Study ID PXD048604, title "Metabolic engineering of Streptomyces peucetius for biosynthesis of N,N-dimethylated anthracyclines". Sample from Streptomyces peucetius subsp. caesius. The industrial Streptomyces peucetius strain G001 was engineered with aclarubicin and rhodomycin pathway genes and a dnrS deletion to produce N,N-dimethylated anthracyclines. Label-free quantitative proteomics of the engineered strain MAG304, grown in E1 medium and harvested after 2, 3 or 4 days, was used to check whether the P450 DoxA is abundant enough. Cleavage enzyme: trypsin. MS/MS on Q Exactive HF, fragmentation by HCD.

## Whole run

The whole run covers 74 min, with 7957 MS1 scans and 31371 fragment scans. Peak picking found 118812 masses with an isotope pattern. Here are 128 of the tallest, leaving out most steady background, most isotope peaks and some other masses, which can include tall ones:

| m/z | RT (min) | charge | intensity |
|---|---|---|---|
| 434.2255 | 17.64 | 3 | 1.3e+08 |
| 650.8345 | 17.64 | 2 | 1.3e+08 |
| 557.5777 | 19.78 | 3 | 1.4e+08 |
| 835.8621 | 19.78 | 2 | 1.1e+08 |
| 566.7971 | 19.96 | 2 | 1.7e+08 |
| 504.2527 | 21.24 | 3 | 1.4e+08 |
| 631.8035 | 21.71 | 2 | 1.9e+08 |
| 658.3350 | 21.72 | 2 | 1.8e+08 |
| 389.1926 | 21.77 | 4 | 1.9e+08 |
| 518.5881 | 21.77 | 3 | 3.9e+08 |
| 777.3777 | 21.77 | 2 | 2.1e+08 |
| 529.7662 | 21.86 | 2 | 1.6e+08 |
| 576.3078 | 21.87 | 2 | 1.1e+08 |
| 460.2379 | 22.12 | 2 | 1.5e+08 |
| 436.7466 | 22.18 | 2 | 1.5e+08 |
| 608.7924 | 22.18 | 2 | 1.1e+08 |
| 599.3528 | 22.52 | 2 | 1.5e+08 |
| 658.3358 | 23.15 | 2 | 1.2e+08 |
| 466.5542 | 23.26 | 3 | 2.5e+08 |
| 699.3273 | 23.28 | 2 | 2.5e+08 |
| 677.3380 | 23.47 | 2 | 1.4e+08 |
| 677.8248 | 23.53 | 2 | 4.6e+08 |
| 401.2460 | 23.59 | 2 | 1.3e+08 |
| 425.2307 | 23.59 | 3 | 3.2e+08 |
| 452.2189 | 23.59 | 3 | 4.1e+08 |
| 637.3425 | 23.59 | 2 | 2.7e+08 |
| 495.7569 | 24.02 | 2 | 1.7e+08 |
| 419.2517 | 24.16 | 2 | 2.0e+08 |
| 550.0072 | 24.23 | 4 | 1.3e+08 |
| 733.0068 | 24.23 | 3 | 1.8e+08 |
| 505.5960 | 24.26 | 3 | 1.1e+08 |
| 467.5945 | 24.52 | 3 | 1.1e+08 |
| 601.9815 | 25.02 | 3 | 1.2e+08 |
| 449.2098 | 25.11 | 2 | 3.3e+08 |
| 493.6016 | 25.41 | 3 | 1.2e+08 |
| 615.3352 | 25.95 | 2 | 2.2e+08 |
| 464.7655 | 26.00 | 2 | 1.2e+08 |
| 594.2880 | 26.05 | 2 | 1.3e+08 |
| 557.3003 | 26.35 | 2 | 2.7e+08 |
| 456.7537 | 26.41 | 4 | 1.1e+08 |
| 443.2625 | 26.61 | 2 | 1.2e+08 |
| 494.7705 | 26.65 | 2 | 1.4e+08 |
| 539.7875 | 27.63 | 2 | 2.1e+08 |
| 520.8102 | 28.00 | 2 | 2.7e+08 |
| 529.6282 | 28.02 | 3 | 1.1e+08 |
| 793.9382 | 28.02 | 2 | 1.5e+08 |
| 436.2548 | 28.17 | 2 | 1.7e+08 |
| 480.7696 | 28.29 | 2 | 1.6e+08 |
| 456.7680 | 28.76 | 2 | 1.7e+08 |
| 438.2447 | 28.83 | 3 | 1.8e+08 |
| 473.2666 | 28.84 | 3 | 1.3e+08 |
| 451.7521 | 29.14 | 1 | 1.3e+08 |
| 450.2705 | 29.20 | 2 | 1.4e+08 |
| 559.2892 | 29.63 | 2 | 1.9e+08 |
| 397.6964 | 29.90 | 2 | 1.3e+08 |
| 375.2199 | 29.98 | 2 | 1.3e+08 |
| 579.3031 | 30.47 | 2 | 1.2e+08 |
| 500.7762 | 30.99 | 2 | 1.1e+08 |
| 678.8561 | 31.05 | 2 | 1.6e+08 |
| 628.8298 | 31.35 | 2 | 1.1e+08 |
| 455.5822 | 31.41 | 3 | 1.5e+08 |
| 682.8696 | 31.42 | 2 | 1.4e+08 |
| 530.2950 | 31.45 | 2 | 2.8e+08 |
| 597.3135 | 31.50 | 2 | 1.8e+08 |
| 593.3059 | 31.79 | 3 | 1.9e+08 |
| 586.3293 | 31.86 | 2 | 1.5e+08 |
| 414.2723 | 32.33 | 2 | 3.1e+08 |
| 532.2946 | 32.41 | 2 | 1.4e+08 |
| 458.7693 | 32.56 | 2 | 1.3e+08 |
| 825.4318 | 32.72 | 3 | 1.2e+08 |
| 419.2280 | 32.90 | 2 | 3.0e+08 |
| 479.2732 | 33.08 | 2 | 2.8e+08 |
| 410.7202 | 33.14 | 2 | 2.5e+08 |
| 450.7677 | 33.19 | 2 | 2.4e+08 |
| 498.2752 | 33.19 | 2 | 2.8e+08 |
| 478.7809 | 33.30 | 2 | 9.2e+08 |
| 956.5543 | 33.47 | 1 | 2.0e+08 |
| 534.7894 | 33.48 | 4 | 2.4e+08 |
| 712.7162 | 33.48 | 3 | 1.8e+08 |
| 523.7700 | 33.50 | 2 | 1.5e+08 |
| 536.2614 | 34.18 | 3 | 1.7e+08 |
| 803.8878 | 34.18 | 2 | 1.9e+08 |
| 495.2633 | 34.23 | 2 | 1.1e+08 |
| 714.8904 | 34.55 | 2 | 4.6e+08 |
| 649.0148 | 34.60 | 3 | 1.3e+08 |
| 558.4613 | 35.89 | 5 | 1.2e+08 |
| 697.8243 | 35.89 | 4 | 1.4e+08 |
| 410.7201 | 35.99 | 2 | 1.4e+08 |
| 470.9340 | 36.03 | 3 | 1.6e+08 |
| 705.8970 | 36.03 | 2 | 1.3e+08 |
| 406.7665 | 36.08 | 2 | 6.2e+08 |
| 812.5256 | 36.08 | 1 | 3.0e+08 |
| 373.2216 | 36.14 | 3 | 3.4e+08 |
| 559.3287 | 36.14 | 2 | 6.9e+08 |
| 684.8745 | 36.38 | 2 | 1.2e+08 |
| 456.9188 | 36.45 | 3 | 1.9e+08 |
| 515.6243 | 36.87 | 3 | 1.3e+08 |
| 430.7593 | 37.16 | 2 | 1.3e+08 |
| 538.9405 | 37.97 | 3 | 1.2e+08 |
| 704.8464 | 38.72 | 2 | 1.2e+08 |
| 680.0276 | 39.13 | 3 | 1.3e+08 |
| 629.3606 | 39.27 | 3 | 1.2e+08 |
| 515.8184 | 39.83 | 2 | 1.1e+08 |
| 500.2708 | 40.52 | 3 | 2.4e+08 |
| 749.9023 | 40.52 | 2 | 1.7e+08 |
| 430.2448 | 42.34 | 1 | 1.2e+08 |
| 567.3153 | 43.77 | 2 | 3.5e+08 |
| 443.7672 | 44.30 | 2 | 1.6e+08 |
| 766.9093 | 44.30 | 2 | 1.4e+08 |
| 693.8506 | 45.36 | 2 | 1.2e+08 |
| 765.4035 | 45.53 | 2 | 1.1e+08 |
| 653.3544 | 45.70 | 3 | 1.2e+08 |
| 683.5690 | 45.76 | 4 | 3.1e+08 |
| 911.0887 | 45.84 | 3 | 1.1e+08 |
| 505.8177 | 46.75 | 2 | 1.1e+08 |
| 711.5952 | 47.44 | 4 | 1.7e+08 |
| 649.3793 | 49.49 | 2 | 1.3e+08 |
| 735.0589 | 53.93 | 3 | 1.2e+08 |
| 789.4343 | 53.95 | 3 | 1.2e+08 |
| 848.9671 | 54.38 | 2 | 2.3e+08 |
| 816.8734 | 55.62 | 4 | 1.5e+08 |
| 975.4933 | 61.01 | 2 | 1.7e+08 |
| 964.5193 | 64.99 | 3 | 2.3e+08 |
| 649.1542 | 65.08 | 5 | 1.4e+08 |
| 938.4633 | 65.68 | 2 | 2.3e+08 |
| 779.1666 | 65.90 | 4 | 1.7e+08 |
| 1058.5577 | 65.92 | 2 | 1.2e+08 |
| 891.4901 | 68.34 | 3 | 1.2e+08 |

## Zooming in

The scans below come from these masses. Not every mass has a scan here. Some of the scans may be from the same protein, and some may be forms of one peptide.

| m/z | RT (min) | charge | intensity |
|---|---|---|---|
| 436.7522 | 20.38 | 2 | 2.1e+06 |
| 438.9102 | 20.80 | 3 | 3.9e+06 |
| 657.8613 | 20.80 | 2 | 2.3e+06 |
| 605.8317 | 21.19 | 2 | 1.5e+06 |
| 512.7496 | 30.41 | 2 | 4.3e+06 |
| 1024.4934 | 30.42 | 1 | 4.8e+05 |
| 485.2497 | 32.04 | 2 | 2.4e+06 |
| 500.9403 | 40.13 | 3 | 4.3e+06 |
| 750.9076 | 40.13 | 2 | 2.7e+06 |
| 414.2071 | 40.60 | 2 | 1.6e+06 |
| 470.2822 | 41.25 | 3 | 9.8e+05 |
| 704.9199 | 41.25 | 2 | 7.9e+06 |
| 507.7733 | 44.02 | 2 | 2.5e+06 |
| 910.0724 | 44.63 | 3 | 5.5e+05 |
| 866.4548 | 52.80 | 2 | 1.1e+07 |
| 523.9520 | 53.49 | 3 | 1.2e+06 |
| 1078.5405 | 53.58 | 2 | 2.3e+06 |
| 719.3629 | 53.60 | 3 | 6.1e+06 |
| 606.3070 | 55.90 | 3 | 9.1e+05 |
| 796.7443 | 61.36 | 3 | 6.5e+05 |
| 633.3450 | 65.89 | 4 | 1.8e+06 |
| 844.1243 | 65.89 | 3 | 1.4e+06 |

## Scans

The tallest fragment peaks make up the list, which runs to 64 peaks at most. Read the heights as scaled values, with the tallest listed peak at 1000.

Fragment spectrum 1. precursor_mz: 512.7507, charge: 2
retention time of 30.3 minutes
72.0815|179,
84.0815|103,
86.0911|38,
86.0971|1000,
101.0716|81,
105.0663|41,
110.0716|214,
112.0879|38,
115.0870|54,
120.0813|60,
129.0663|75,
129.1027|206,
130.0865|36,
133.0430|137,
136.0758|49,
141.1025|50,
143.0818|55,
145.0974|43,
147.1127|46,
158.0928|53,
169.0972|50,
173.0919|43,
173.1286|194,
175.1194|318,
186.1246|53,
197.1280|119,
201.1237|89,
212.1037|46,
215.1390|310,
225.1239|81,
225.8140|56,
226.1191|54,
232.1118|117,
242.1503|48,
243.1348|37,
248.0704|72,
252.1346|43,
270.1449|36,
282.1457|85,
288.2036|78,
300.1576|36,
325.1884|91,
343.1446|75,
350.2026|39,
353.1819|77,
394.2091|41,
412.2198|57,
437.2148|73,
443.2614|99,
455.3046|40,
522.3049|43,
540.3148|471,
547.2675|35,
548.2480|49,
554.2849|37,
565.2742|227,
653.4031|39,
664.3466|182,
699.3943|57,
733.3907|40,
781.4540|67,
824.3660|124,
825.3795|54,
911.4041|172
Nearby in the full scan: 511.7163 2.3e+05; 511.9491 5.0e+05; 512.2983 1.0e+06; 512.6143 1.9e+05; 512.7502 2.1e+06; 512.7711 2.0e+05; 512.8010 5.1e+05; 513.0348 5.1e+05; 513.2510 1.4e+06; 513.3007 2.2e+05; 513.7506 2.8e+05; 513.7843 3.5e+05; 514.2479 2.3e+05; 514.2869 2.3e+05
Peptide matches:
#1 ISC[Carbamidomethyl]VQFDR (firm, 99%)
From: Uncharacterized protein (OGH68_01515, A0ABY6I3D8)
Explained peaks: 86.10: imm(L/I); 175.12: y1; 565.27: y4; 173.13: a2; 664.35: y5; 72.08: imm(V); 911.40: y7; 133.04: imm(C(cam)); 824.37: y6; 201.12: b2; 101.07: imm(Q); 343.14: b3-H2O; 437.21: y3; 248.07: internal SC[Carbamidomethyl]; 120.08: imm(F); 158.09: y1-NH3; 548.25: y4-NH3; 112.09: imm(R-NH3); 547.27: y4-H2O
Likely co-fragmented peptide: EIGALPPQAK, 2+, precursor 512.30. Ions: 147.11: y1; 243.13: b2; 300.16: b3; 443.26: y4; 540.31: y5; 653.40: y6; 781.45: y8

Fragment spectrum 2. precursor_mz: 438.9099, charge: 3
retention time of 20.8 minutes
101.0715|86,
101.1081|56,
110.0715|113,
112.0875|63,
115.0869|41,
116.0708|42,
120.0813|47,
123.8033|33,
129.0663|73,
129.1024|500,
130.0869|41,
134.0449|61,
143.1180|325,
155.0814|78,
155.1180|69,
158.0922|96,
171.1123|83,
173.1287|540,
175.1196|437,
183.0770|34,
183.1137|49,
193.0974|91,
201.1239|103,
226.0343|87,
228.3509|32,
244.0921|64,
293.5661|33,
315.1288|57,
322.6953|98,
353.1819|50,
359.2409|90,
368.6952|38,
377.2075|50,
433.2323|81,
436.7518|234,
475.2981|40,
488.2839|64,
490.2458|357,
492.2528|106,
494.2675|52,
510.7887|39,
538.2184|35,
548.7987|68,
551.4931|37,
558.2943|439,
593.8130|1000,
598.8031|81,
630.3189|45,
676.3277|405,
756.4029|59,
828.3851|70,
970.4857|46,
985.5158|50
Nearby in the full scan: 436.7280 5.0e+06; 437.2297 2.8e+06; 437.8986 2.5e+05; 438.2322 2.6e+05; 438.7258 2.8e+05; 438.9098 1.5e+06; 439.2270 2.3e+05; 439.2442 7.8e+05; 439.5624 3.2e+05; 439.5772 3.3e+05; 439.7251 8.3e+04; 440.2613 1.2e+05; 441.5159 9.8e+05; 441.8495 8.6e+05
Peptide matches:
#1 KAGADVEREALR (firm, 99%)
Explained peaks: 593.81: y11²⁺; 558.29: y10²⁺; 175.12: y1; 436.75: y7²⁺; 322.70: y5²⁺; 158.09: y1-NH3; 359.24: y3; 101.07: internal AG-CO; 433.23: parent-NH3³⁺; 129.07: internal AG; 488.28: y4; 244.09: internal GAD; 112.09: imm(R-NH3); 756.40: y6-NH3; 315.13: internal AGAD; 101.11: a1; 494.27: y8²⁺; 183.11: b2-NH3

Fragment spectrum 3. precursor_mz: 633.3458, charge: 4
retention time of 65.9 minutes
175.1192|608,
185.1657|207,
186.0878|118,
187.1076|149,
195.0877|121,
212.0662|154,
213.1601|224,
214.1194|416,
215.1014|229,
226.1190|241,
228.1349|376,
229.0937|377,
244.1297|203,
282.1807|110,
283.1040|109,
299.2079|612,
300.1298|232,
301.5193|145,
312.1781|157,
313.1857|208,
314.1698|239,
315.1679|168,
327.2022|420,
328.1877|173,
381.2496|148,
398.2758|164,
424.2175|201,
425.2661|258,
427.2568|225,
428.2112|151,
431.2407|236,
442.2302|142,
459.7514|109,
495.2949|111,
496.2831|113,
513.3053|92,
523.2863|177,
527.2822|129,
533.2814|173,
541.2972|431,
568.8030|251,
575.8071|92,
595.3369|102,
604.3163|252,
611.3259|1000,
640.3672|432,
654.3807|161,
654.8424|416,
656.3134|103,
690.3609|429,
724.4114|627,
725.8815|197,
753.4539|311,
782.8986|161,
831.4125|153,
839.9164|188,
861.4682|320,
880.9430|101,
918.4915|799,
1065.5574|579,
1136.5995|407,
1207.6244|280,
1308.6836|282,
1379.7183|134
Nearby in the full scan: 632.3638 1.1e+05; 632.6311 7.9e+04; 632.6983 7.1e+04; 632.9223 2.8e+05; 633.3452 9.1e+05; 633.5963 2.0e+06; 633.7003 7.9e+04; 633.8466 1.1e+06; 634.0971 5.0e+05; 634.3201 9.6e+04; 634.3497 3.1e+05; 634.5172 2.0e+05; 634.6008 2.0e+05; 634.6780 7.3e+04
Peptide matches:
#1 LGGVVDVLVNNAATAAFGHLGELHR (firm, 99%)
From: Daunorubicin-doxorubicin polyketide synthase (dnrH, Q54810)
Explained peaks: 611.33: y5; 918.49: y8; 724.41: y6; 299.21: a4; 175.12: y1; 1065.56: y9; 640.37: b7; 541.30: b6; 690.36: y13²⁺; 327.20: b4; 654.84: y12²⁺; 214.12: internal VN; 1136.60: y10; 229.09: internal NN; 228.13: b3; 861.47: y7; 753.45: b8; 1308.68: y12; 1207.62: y11; 425.27: y3; 604.32: y11²⁺; 568.80: y10²⁺; 226.12: internal AAT-H2O; 314.17: internal VVD; 431.24: y7²⁺; 300.13: internal NNA; 215.10: internal VD; 427.26: internal VDVL; 213.16: internal VL; 313.19: internal GGVV; 185.17: internal VL-CO; 244.13: internal AAT; 725.88: y14²⁺; 839.92: y16²⁺; 523.29: b6-H2O; 533.28: y9²⁺; 328.19: internal DVL; 315.17: internal AATA; 782.90: y15²⁺; 312.18: y2; 831.41: y16-NH3²⁺; 187.11: internal VD-CO; 1379.72: y13; 195.09: internal GH; 186.09: internal NA; 459.75: y8²⁺; 880.94: y17-NH3²⁺; 513.31: a6

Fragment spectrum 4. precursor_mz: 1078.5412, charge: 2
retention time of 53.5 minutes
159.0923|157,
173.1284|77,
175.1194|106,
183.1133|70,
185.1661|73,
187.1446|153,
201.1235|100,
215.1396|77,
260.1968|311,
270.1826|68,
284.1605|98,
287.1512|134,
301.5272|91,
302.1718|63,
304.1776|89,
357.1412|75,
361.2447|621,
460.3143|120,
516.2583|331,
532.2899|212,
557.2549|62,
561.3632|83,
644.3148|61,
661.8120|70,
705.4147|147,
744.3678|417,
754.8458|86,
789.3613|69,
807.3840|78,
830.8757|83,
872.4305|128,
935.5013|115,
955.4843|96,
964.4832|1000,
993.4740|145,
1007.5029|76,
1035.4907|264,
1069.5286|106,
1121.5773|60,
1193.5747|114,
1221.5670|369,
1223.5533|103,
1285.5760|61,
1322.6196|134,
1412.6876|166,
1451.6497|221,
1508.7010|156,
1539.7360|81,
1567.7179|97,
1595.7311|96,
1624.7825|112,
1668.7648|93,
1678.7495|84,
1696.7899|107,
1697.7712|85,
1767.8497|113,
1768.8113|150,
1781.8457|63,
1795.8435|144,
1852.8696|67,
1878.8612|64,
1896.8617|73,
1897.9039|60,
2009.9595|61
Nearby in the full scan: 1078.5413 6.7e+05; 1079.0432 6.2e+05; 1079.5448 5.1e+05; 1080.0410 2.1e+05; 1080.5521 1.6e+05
Peptide matches:
#1 LDFRPDQYWTEGSTVTLK (firm, 99%)
Explained peaks: 964.48: y16²⁺; 361.24: y3; 744.37: b6; 1221.57: b9; 516.26: internal DFRP; 260.20: y2; 1035.49: b8; 1451.65: b11; 532.29: b4; 1412.69: y12; 159.09: imm(W); 1508.70: b12; 187.14: internal TL-CO; 705.41: y7; 1795.84: b15; 1322.62: b10; 872.43: b7; 460.31: y4; 935.50: y9; 1193.57: a9; 1624.78: y14; 1069.53: parent-H2O²⁺; 201.12: a2; 284.16: internal TVT-H2O; 1567.72: a13; 1595.73: b13; 955.48: y16-H2O²⁺; 304.18: internal FR; 754.85: b12²⁺; 1678.75: b14-H2O; 561.36: y5; 215.14: internal TL; 1896.86: b16; 661.81: b10²⁺; 789.36: b13-H2O²⁺; 1878.86: b16-H2O; 302.17: internal TVT; 2009.96: b17; 1121.58: y10

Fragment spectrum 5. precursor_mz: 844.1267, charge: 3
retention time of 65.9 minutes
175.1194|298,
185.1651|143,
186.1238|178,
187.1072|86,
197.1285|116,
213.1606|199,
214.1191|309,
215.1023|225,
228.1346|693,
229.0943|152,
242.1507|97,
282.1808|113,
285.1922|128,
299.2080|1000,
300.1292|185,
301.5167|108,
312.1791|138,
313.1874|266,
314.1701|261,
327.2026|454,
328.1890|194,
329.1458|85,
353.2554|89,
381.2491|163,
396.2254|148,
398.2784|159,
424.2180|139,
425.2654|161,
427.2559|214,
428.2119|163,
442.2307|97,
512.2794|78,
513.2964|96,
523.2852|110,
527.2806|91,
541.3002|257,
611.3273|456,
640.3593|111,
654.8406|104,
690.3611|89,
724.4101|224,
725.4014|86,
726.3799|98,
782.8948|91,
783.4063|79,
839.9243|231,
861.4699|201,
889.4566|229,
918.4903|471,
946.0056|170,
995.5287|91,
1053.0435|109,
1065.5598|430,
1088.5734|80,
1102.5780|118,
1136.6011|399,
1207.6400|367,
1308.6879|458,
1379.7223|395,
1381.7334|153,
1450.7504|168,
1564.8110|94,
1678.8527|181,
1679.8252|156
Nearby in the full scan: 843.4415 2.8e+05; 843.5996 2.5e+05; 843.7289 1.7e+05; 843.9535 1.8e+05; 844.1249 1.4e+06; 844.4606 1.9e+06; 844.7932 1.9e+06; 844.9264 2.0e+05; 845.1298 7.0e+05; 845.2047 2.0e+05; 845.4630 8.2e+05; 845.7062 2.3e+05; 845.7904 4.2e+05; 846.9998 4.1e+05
The same neutral mass as scan 3, at another charge and at about the same time. The peaks in common include that scan's y10, y11, y12, y12²⁺, y13, y13²⁺, y15²⁺ and y16²⁺.
Peptide matches:
#1 LGGVVDVLVNNAATAAFGHLGELHR (firm, 99%)
From: Daunorubicin-doxorubicin polyketide synthase (dnrH, Q54810)
Explained peaks: 299.21: a4; 228.13: b3; 918.49: y8; 1308.69: y12; 611.33: y5; 327.20: b4; 1065.56: y9; 1136.60: y10; 1379.72: y13; 1207.64: y11; 214.12: internal VN; 175.12: y1; 313.19: internal GGVV; 314.17: internal VVD; 541.30: b6; 839.92: y16²⁺; 889.46: y17²⁺; 215.10: internal VD; 724.41: y6; 427.26: internal VDVL; 861.47: y7; 213.16: internal VL; 328.19: internal DVL; 300.13: internal NNA; 1678.85: y16; 186.12: internal VN-CO; 946.01: y18²⁺; 1450.75: y14; 425.27: y3; 229.09: internal NN; 185.17: internal VL-CO; 312.18: y2; 1102.58: y21²⁺; 640.36: b7; 523.29: b6-H2O; 1053.04: y20²⁺; 654.84: y12²⁺; 1564.81: y15; 995.53: y19²⁺; 782.89: y15²⁺; 690.36: y13²⁺; 187.11: internal VD-CO

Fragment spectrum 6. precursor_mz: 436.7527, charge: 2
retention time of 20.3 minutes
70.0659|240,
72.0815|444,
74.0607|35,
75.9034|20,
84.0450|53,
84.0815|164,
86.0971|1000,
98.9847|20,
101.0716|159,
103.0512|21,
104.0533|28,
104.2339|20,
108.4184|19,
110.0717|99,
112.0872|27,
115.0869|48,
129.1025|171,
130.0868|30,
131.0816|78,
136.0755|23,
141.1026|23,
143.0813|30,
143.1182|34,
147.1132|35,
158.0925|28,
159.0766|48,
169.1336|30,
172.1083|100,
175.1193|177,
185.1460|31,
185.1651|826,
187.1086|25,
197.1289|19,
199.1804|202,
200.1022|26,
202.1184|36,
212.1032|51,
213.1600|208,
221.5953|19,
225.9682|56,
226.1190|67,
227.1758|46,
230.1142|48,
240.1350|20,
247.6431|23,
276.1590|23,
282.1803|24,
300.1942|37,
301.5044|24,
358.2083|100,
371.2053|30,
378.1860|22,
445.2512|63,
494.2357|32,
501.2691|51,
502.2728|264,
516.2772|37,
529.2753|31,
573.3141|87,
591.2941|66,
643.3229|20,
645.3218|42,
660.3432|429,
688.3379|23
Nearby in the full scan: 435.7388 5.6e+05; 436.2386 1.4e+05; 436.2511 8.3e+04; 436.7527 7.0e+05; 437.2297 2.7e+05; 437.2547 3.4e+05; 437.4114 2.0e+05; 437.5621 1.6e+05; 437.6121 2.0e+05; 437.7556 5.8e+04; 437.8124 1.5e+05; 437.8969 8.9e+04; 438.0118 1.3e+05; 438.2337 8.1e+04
Peptide matches:
#1 LVSAGGGGVR (firm, 99%)
From: non-specific serine/threonine protein kinase (OGH68_07310, A0ABY6I5N0)
Explained peaks: 86.10: imm(L/I); 185.17: a2; 72.08: imm(V); 660.34: y8; 502.27: y6; 213.16: b2; 175.12: y1; 573.31: y7; 131.08: internal SA-CO; 445.25: y5; 159.08: internal SA; 300.19: b3; 371.21: y4-NH3; 158.09: y1-NH3; 112.09: imm(R-NH3); 187.11: internal VS; 282.18: b3-H2O; 643.32: y8-NH3

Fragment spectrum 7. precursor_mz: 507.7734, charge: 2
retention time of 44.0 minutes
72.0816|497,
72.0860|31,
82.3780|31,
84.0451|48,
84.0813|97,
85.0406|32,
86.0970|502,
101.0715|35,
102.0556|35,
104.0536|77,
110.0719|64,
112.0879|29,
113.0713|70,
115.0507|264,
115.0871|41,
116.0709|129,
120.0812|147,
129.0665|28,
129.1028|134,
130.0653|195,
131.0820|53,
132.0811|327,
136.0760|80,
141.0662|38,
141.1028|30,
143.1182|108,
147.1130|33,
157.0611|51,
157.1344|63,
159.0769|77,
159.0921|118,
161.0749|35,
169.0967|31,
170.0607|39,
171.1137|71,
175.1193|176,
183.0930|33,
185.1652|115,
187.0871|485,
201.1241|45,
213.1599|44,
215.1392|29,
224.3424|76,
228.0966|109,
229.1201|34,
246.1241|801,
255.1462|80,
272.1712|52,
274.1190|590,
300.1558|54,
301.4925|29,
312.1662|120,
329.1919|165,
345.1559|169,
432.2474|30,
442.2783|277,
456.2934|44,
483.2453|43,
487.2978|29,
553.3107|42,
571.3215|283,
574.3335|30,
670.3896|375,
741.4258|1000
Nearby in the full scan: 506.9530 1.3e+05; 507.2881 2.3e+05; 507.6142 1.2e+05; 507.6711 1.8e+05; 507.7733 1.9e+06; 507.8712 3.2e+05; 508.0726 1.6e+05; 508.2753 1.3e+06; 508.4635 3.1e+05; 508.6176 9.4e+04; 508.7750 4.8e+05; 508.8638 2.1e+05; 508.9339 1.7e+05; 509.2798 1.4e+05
Peptide matches:
#1 SWAVELGPR (firm, 99%)
From: Daunorubicin-doxorubicin polyketide synthase (dnrH, Q54810)
Explained peaks: 741.43: y7; 246.12: a2; 274.12: b2; 86.10: imm(L/I); 72.08: imm(V); 670.39: y6; 571.32: y5; 442.28: y4; 175.12: y1; 345.16: b3; 329.19: y3; 312.17: y3-NH3; 159.09: imm(W); 143.12: internal AV-CO; 255.15: y2-NH3; 171.11: internal AV; 300.16: internal AVE; 272.17: y2; 84.05: imm(E-H2O); 201.12: internal VE-CO; 553.31: y5-H2O; 102.06: imm(E); 229.12: internal VE; 112.09: imm(R-NH3)

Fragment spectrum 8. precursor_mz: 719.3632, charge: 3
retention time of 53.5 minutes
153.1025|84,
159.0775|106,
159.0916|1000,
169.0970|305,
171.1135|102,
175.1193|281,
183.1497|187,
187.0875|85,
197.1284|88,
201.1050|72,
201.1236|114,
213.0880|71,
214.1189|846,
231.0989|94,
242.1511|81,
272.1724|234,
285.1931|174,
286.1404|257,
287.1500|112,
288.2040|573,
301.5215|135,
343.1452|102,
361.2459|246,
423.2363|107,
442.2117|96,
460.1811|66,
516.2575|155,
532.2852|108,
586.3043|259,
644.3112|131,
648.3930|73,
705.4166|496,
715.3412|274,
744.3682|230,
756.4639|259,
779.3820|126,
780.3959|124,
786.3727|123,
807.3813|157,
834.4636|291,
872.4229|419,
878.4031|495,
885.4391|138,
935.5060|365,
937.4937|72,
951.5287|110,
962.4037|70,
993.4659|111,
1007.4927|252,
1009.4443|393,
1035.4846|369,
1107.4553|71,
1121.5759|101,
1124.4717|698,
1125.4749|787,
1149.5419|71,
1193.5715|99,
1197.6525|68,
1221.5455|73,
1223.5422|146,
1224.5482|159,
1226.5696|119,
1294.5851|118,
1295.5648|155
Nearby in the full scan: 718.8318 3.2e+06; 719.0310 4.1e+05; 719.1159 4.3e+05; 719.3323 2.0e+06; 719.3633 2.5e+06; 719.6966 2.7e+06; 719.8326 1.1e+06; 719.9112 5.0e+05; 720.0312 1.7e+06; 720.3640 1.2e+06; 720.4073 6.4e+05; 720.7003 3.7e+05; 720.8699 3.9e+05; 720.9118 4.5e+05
Same neutral mass as scan 4, at another charge and at about the same time. Recurring here: scan 4's b6, b7, b8, b9, y3, y7, y9 and y10.
Peptide matches:
#1 LDFRPDQYWTEGSTVTLK (firm, 99%)
Explained peaks: 159.09: imm(W); 705.42: y7; 872.42: b7; 1035.48: b8; 935.51: y9; 834.46: y8; 1007.49: a8; 361.25: y3; 744.37: b6; 516.26: internal DFRP; 201.12: a2; 532.29: b4; 1121.58: y10; 1193.57: a9; 648.39: y6; 1221.55: b9
Likely co-fragmented peptide: AAAVDMYEYFTR, 2+, precursor 718.83. Ions: 175.12: y1; 214.12: b3; 423.24: y3; 715.34: y5; 878.40: y6; 1009.44: y7; 1124.47: y8; 1223.54: y9; 1294.59: y10

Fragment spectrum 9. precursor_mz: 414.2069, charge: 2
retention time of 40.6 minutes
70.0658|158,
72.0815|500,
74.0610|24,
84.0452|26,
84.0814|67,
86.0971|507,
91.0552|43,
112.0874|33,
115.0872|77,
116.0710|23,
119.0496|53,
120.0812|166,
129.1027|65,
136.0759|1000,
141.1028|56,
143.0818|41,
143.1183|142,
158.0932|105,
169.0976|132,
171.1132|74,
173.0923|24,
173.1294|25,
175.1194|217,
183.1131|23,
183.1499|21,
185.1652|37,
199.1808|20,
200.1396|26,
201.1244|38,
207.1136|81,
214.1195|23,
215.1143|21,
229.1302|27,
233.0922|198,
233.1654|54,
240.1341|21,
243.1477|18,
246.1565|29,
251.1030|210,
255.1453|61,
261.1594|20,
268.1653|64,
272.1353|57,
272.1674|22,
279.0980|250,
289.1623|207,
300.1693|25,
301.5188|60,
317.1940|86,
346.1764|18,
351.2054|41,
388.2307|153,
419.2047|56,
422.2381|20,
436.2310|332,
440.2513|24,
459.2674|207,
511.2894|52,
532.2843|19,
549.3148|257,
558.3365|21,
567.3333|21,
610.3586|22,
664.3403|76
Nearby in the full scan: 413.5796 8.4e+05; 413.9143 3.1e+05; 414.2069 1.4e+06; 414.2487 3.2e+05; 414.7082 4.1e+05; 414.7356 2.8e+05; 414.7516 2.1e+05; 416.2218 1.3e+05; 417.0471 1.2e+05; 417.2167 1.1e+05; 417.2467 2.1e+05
Peptide matches:
#1 YDLFGGR (firm, 99%)
From: Uncharacterized protein (OGH68_01515, A0ABY6I3D8)
Explained peaks: 136.08: imm(Y); 86.10: imm(L/I); 436.23: y4; 549.31: y5; 279.10: b2; 175.12: y1; 251.10: a2; 289.16: y3; 120.08: imm(F); 158.09: y1-NH3; 664.34: y6; 272.14: y3-NH3; 419.20: y4-NH3; 233.17: internal LF-CO; 112.09: imm(R-NH3); 215.11: y2-NH3; 261.16: internal LF; 532.28: y5-NH3

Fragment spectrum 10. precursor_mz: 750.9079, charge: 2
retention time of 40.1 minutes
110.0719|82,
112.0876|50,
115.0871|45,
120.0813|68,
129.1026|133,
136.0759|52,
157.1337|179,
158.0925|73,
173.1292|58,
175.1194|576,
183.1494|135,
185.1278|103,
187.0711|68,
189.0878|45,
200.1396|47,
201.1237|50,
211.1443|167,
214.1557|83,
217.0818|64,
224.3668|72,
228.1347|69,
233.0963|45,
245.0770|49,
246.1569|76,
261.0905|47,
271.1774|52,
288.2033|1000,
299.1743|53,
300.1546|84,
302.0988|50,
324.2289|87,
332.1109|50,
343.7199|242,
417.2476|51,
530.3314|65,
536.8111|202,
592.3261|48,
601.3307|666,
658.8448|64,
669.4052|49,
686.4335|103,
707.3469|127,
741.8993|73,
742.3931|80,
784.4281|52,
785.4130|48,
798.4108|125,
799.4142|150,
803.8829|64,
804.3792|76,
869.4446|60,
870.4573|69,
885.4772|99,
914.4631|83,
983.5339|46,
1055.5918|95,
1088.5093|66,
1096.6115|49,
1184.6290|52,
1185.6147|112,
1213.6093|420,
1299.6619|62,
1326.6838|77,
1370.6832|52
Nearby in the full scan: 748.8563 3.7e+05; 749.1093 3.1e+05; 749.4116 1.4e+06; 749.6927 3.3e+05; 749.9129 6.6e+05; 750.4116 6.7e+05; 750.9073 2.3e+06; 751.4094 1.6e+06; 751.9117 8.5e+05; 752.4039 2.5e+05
Peptide matches:
#1 IADEGLTDRIEIR (firm, 99%)
Explained peaks: 288.20: y2; 601.33: y10²⁺; 175.12: y1; 1213.61: b11; 536.81: y9²⁺; 157.13: a2; 1185.61: a11; 185.13: b2; 686.43: y5; 885.48: y7-NH3; 1055.59: y9-NH3; 300.15: b3; 742.39: parent-NH3²⁺; 1326.68: b12; 158.09: y1-NH3; 741.90: parent-H2O²⁺; 187.07: internal AD; 530.33: y4; 217.08: internal TD; 658.84: y11²⁺; 1299.66: y11-NH3; 1370.68: y12-NH3; 784.43: y6-NH3; 271.18: y2-NH3; 1184.63: y10-NH3; 417.25: y3; 112.09: imm(R-NH3); 302.10: internal DEG; 245.08: internal DE; 669.41: y5-NH3; 592.33: y10-H2O²⁺; 189.09: internal TD-CO

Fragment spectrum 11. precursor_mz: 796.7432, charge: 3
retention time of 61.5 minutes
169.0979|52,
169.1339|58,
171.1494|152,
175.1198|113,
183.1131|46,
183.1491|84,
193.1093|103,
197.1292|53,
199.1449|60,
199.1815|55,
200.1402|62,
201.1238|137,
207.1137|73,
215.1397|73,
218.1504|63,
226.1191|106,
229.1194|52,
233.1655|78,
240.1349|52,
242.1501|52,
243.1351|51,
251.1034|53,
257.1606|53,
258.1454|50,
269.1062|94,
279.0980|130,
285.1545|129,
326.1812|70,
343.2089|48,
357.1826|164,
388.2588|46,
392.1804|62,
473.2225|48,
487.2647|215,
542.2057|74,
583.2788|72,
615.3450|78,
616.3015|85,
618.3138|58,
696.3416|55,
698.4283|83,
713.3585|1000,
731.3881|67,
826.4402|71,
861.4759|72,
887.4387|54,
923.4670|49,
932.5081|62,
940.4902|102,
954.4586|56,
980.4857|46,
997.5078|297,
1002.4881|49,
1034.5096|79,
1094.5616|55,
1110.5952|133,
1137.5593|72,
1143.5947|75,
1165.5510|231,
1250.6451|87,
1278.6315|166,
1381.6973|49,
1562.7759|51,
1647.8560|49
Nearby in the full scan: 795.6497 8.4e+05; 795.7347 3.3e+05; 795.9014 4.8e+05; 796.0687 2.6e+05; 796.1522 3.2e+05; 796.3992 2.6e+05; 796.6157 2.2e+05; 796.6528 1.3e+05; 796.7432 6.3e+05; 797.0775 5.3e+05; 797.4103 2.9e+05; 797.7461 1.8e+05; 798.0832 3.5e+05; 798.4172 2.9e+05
Peptide matches:
#1 YDLFGGRGPAMIIGNLPEGSPAR (firm, 99%)
From: Uncharacterized protein (OGH68_01515, A0ABY6I3D8)
Explained peaks: 713.36: y7; 997.51: y10; 1165.55: b11; 487.26: y5; 1278.63: b12; 357.18: y7²⁺; 201.12: internal DL-CO; 1110.60: y11; 279.10: b2; 285.15: internal IGN; 175.12: y1; 226.12: internal GPA; 940.49: y9; 1250.65: a12; 616.30: y6; 1034.51: b10; 207.11: y4-NH3²⁺; 583.28: b11²⁺; 1137.56: a11; 826.44: y8; 326.18: y3-NH3; 392.18: b3; 696.34: y7-NH3; 251.10: a2; 229.12: internal DL; 169.10: internal PA; 1562.78: b15; 923.47: y9-NH3; 343.21: y3; 980.49: y10-NH3

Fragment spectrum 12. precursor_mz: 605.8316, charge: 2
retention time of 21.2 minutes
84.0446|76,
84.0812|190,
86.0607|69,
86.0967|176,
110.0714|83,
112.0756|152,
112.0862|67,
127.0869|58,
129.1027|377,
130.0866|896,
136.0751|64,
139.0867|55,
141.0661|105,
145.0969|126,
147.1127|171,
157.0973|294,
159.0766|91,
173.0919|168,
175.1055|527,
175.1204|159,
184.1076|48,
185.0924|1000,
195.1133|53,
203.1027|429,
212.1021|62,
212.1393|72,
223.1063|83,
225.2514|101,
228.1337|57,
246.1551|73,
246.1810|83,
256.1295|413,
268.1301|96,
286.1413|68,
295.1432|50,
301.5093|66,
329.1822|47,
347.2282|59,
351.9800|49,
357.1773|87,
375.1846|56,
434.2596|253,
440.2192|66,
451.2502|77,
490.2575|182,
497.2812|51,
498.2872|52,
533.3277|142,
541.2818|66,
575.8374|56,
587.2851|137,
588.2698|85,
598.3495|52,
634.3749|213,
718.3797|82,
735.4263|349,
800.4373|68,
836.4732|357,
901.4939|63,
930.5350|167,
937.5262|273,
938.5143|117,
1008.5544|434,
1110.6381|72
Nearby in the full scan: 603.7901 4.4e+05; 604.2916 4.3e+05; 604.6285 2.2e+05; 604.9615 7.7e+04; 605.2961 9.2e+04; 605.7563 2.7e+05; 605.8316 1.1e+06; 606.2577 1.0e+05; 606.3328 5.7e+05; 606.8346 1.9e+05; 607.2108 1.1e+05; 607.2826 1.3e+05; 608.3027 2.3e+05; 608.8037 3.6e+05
Peptide matches:
#1 TTATTTTVSTVK (firm, 99%)
Explained peaks: 185.09: b2-H2O; 130.09: y1-NH3; 175.11: a2; 1008.55: y10; 203.10: b2; 256.13: b3-H2O; 129.10: y1-H2O; 836.47: y8; 735.43: y7; 937.53: y9; 434.26: y4; 634.37: y6; 84.08: imm(K-NH3); 147.11: y1; 173.09: internal TA; 533.33: y5; 145.10: internal TA-CO; 357.18: b4-H2O; 246.18: y2; 347.23: y3; 375.18: b4

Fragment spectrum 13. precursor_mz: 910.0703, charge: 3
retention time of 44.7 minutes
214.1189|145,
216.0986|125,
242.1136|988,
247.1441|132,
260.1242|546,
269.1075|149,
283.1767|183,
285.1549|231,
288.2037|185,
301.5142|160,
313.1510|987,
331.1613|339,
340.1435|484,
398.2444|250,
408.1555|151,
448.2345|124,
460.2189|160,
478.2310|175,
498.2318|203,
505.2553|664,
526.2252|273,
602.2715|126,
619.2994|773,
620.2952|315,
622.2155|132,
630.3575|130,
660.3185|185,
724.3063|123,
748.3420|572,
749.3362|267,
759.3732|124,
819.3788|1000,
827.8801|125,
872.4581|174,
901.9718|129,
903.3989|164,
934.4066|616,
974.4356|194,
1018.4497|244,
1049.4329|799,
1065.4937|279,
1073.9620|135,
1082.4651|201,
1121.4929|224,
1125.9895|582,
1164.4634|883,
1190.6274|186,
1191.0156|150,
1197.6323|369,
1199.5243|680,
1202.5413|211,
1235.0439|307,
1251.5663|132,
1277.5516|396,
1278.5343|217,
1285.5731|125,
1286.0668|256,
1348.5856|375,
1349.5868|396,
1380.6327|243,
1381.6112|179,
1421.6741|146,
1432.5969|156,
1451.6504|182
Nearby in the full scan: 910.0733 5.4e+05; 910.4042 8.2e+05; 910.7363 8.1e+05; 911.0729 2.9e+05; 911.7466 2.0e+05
Peptide matches:
#1 SATAFSQSERWEALDDDAENGC[Carbamidomethyl]IR (firm, 99%)
Explained peaks: 819.38: y7; 242.11: b3-H2O; 313.15: b4-H2O; 1164.46: y10; 1049.43: y9; 619.30: y5; 1199.52: y20²⁺; 505.26: y4; 934.41: y8; 1125.99: y19²⁺; 748.34: y6; 260.12: b3; 1277.55: y11; 1349.59: y12 iso1; 1348.59: y12; 331.16: b4; 1235.04: y21²⁺; 1065.49: b10; 1286.07: y22²⁺ iso1; 1018.45: y17²⁺; 1380.63: b12; 1082.47: y18²⁺; 288.20: y2; 1451.65: b13; 478.23: b5; 460.22: b5-H2O; 1191.02: y20-NH3²⁺; 1073.96: y18-NH3²⁺; 1251.57: b11; 602.27: y5-NH3; 1285.57: y22²⁺; 216.10: internal SQ; 448.23: y3

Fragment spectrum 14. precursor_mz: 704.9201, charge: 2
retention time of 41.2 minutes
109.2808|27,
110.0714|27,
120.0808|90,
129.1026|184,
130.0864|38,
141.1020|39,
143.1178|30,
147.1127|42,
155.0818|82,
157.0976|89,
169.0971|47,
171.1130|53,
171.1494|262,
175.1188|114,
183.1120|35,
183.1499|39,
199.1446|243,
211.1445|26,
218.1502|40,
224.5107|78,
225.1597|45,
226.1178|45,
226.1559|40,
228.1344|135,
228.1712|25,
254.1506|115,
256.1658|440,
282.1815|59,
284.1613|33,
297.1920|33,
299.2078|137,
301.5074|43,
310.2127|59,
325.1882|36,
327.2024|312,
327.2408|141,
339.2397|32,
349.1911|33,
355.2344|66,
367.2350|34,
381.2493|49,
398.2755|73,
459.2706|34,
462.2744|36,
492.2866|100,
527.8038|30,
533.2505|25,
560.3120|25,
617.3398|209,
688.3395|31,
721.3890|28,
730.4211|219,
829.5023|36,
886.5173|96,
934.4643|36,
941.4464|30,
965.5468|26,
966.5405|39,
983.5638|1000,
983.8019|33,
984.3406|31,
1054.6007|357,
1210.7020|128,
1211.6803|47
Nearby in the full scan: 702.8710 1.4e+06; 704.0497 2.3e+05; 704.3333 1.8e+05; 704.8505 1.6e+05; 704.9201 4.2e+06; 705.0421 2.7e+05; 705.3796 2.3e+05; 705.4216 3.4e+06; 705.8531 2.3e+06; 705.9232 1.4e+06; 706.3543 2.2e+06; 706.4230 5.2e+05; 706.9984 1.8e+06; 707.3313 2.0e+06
Peptide matches:
#1 VVGVAPGVIGTGAGVR (firm, 99%)
From: Daunorubicin-doxorubicin polyketide synthase (dnrH, Q54810)
Explained peaks: 983.56: y11; 256.17: b3; 1054.60: y12; 327.20: internal VGVA; 171.15: a2; 199.14: b2; 730.42: y8; 617.34: y7; 129.10: internal VG-CO; 327.24: a4; 228.13: internal GVA; 1210.70: y14; 254.15: internal PGV; 175.12: y1; 492.29: y11²⁺; 886.52: y10; 157.10: internal VG; 155.08: internal PG; 355.23: b4; 171.11: internal VA; 169.10: internal AP; 226.12: internal APG; 966.54: y11-NH3; 141.10: internal AP-CO; 325.19: internal GVAP; 459.27: y5; 367.24: internal PGVI; 527.80: y12²⁺; 143.12: internal VA-CO; 965.55: y11-H2O; 560.31: y6; 228.17: a3

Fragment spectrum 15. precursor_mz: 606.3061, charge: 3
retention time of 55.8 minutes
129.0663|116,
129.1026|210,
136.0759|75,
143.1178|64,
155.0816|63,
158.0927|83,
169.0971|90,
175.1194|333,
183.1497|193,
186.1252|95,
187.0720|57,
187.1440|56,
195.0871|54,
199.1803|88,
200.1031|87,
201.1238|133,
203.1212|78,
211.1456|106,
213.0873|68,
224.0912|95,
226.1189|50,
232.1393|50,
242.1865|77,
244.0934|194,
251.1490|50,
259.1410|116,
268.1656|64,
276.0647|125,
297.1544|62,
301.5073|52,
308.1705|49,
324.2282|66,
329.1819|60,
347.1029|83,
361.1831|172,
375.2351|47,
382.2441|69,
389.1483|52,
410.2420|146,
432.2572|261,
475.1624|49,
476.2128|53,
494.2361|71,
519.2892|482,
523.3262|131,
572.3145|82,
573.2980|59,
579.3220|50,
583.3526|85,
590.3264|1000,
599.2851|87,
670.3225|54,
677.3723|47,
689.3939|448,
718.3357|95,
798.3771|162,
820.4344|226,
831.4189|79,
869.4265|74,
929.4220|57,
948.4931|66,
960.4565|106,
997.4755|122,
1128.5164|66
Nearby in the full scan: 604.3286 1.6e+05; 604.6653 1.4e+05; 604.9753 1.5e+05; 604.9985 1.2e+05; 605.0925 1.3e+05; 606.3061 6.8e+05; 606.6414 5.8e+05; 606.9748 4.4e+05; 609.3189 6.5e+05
Peptide matches:
#1 AGAPILC[Carbamidomethyl]DAQMVASGVTR (firm, 99%)
Explained peaks: 590.33: y6; 519.29: y5; 689.39: y7; 175.12: y1; 432.26: y4; 820.43: y8; 183.15: internal PI-CO; 798.38: b8; 410.24: b5; 201.12: internal VT; 523.33: b6; 276.06: internal C[Carbamidomethyl]D; 997.48: b10; 129.07: b2; 259.14: y2-NH3; 211.15: internal PI; 169.10: internal AP; 599.29: internal PILC[Carbamidomethyl]D; 200.10: b3; 347.10: internal C[Carbamidomethyl]DA; 158.09: y1-NH3; 572.31: y6-H2O; 869.43: b9; 382.24: a5; 324.23: internal PIL; 948.49: y9; 1128.52: b11; 297.15: b4; 573.30: y6-NH3; 187.07: internal DA; 670.32: internal PILC[Carbamidomethyl]DA; 389.15: internal LC[Carbamidomethyl]D; 226.12: internal GAP; 475.16: internal C[Carbamidomethyl]DAQ; 375.24: y3

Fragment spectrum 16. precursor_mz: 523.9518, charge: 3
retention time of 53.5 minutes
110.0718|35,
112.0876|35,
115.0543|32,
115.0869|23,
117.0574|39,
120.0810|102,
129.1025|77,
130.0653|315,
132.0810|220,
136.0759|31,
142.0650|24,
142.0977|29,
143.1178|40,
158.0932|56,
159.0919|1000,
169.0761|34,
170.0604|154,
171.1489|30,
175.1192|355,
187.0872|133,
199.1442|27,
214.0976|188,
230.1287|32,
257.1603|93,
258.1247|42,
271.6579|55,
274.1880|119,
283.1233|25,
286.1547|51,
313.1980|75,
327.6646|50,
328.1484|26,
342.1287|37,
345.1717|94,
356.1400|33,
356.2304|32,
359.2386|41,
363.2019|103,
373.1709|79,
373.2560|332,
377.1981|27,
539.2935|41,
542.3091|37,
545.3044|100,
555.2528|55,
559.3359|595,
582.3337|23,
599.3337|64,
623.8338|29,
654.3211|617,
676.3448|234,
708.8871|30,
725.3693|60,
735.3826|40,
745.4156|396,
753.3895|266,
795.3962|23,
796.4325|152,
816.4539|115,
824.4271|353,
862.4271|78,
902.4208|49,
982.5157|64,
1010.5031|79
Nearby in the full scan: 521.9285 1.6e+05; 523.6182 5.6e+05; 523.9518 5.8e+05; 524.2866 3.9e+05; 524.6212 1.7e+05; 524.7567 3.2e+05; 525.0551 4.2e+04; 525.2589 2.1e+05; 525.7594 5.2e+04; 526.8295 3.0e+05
Peptide matches:
#1 VGRPEDVAWWVVR picked at isotope +1 (firm, 99%)
From: Daunorubicin-doxorubicin polyketide synthase (dnrH, Q54810)
Explained peaks: 159.09: imm(W); 654.32: b6; 559.34: y4; 745.42: y5; 175.12: y1; 824.43: b8; 373.26: y3; 753.39: b7; 796.43: a8; 274.19: y2; 816.45: y6; 257.16: y2-NH3; 1010.50: b9; 129.10: a2; 313.20: b3; 982.52: a9; 158.09: y1-NH3; 271.66: y4-NH3²⁺; 286.15: internal WV; 327.66: b6²⁺; 258.12: internal AW; 539.29: b5; 735.38: y12²⁺; 542.31: y4-NH3; 342.13: internal PED; 112.09: imm(R-NH3); 356.23: y3-NH3; 230.13: internal AW-CO; 171.15: internal VV-CO; 377.20: b7²⁺; 199.14: internal VV

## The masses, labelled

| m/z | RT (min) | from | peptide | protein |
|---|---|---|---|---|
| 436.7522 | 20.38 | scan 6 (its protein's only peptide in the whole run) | LVSAGGGGVR | non-specific serine/threonine protein kinase (A0ABY6I5N0) (rests on one peptide) |
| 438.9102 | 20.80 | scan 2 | KAGADVEREALR | - |
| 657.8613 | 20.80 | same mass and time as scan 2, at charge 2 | KAGADVEREALR | - |
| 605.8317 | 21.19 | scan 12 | TTATTTTVSTVK | - |
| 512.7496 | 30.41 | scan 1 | ISC[Carbamidomethyl]VQFDR | Uncharacterized protein (A0ABY6I3D8) |
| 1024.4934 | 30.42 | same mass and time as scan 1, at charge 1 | ISC[Carbamidomethyl]VQFDR | Uncharacterized protein (A0ABY6I3D8) |
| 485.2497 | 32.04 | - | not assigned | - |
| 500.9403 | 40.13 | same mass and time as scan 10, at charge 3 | IADEGLTDRIEIR | - |
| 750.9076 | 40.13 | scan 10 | IADEGLTDRIEIR | - |
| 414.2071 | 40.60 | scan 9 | YDLFGGR | Uncharacterized protein (A0ABY6I3D8) |
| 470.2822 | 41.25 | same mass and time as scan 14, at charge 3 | VVGVAPGVIGTGAGVR | dnrH |
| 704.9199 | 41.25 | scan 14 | VVGVAPGVIGTGAGVR | dnrH |
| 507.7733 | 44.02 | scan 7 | SWAVELGPR | dnrH |
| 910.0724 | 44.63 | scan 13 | SATAFSQSERWEALDDDAENGC[Carbamidomethyl]IR | - |
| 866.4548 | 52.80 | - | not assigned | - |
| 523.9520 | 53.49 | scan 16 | VGRPEDVAWWVVR picked at isotope +1 | dnrH |
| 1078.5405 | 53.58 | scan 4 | LDFRPDQYWTEGSTVTLK | - |
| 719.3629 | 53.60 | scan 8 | LDFRPDQYWTEGSTVTLK | - |
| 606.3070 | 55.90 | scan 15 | AGAPILC[Carbamidomethyl]DAQMVASGVTR | - |
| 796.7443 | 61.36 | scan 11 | YDLFGGRGPAMIIGNLPEGSPAR | Uncharacterized protein (A0ABY6I3D8) |
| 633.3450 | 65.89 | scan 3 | LGGVVDVLVNNAATAAFGHLGELHR | dnrH |
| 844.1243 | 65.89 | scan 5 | LGGVVDVLVNNAATAAFGHLGELHR | dnrH |

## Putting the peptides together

- Scans 1, 9 and 11: 3 peptides of Uncharacterized protein (OGH68_01515, A0ABY6I3D8). These scans cover residues 50-72 and 125-132 of its 166 residues.
- Scans 3, 5, 7, 14 and 16: 4 peptides of Daunorubicin-doxorubicin polyketide synthase (dnrH, Q54810). These scans cover residues 76-100, 165-173, 177-192 and 216-228 of its 251 residues.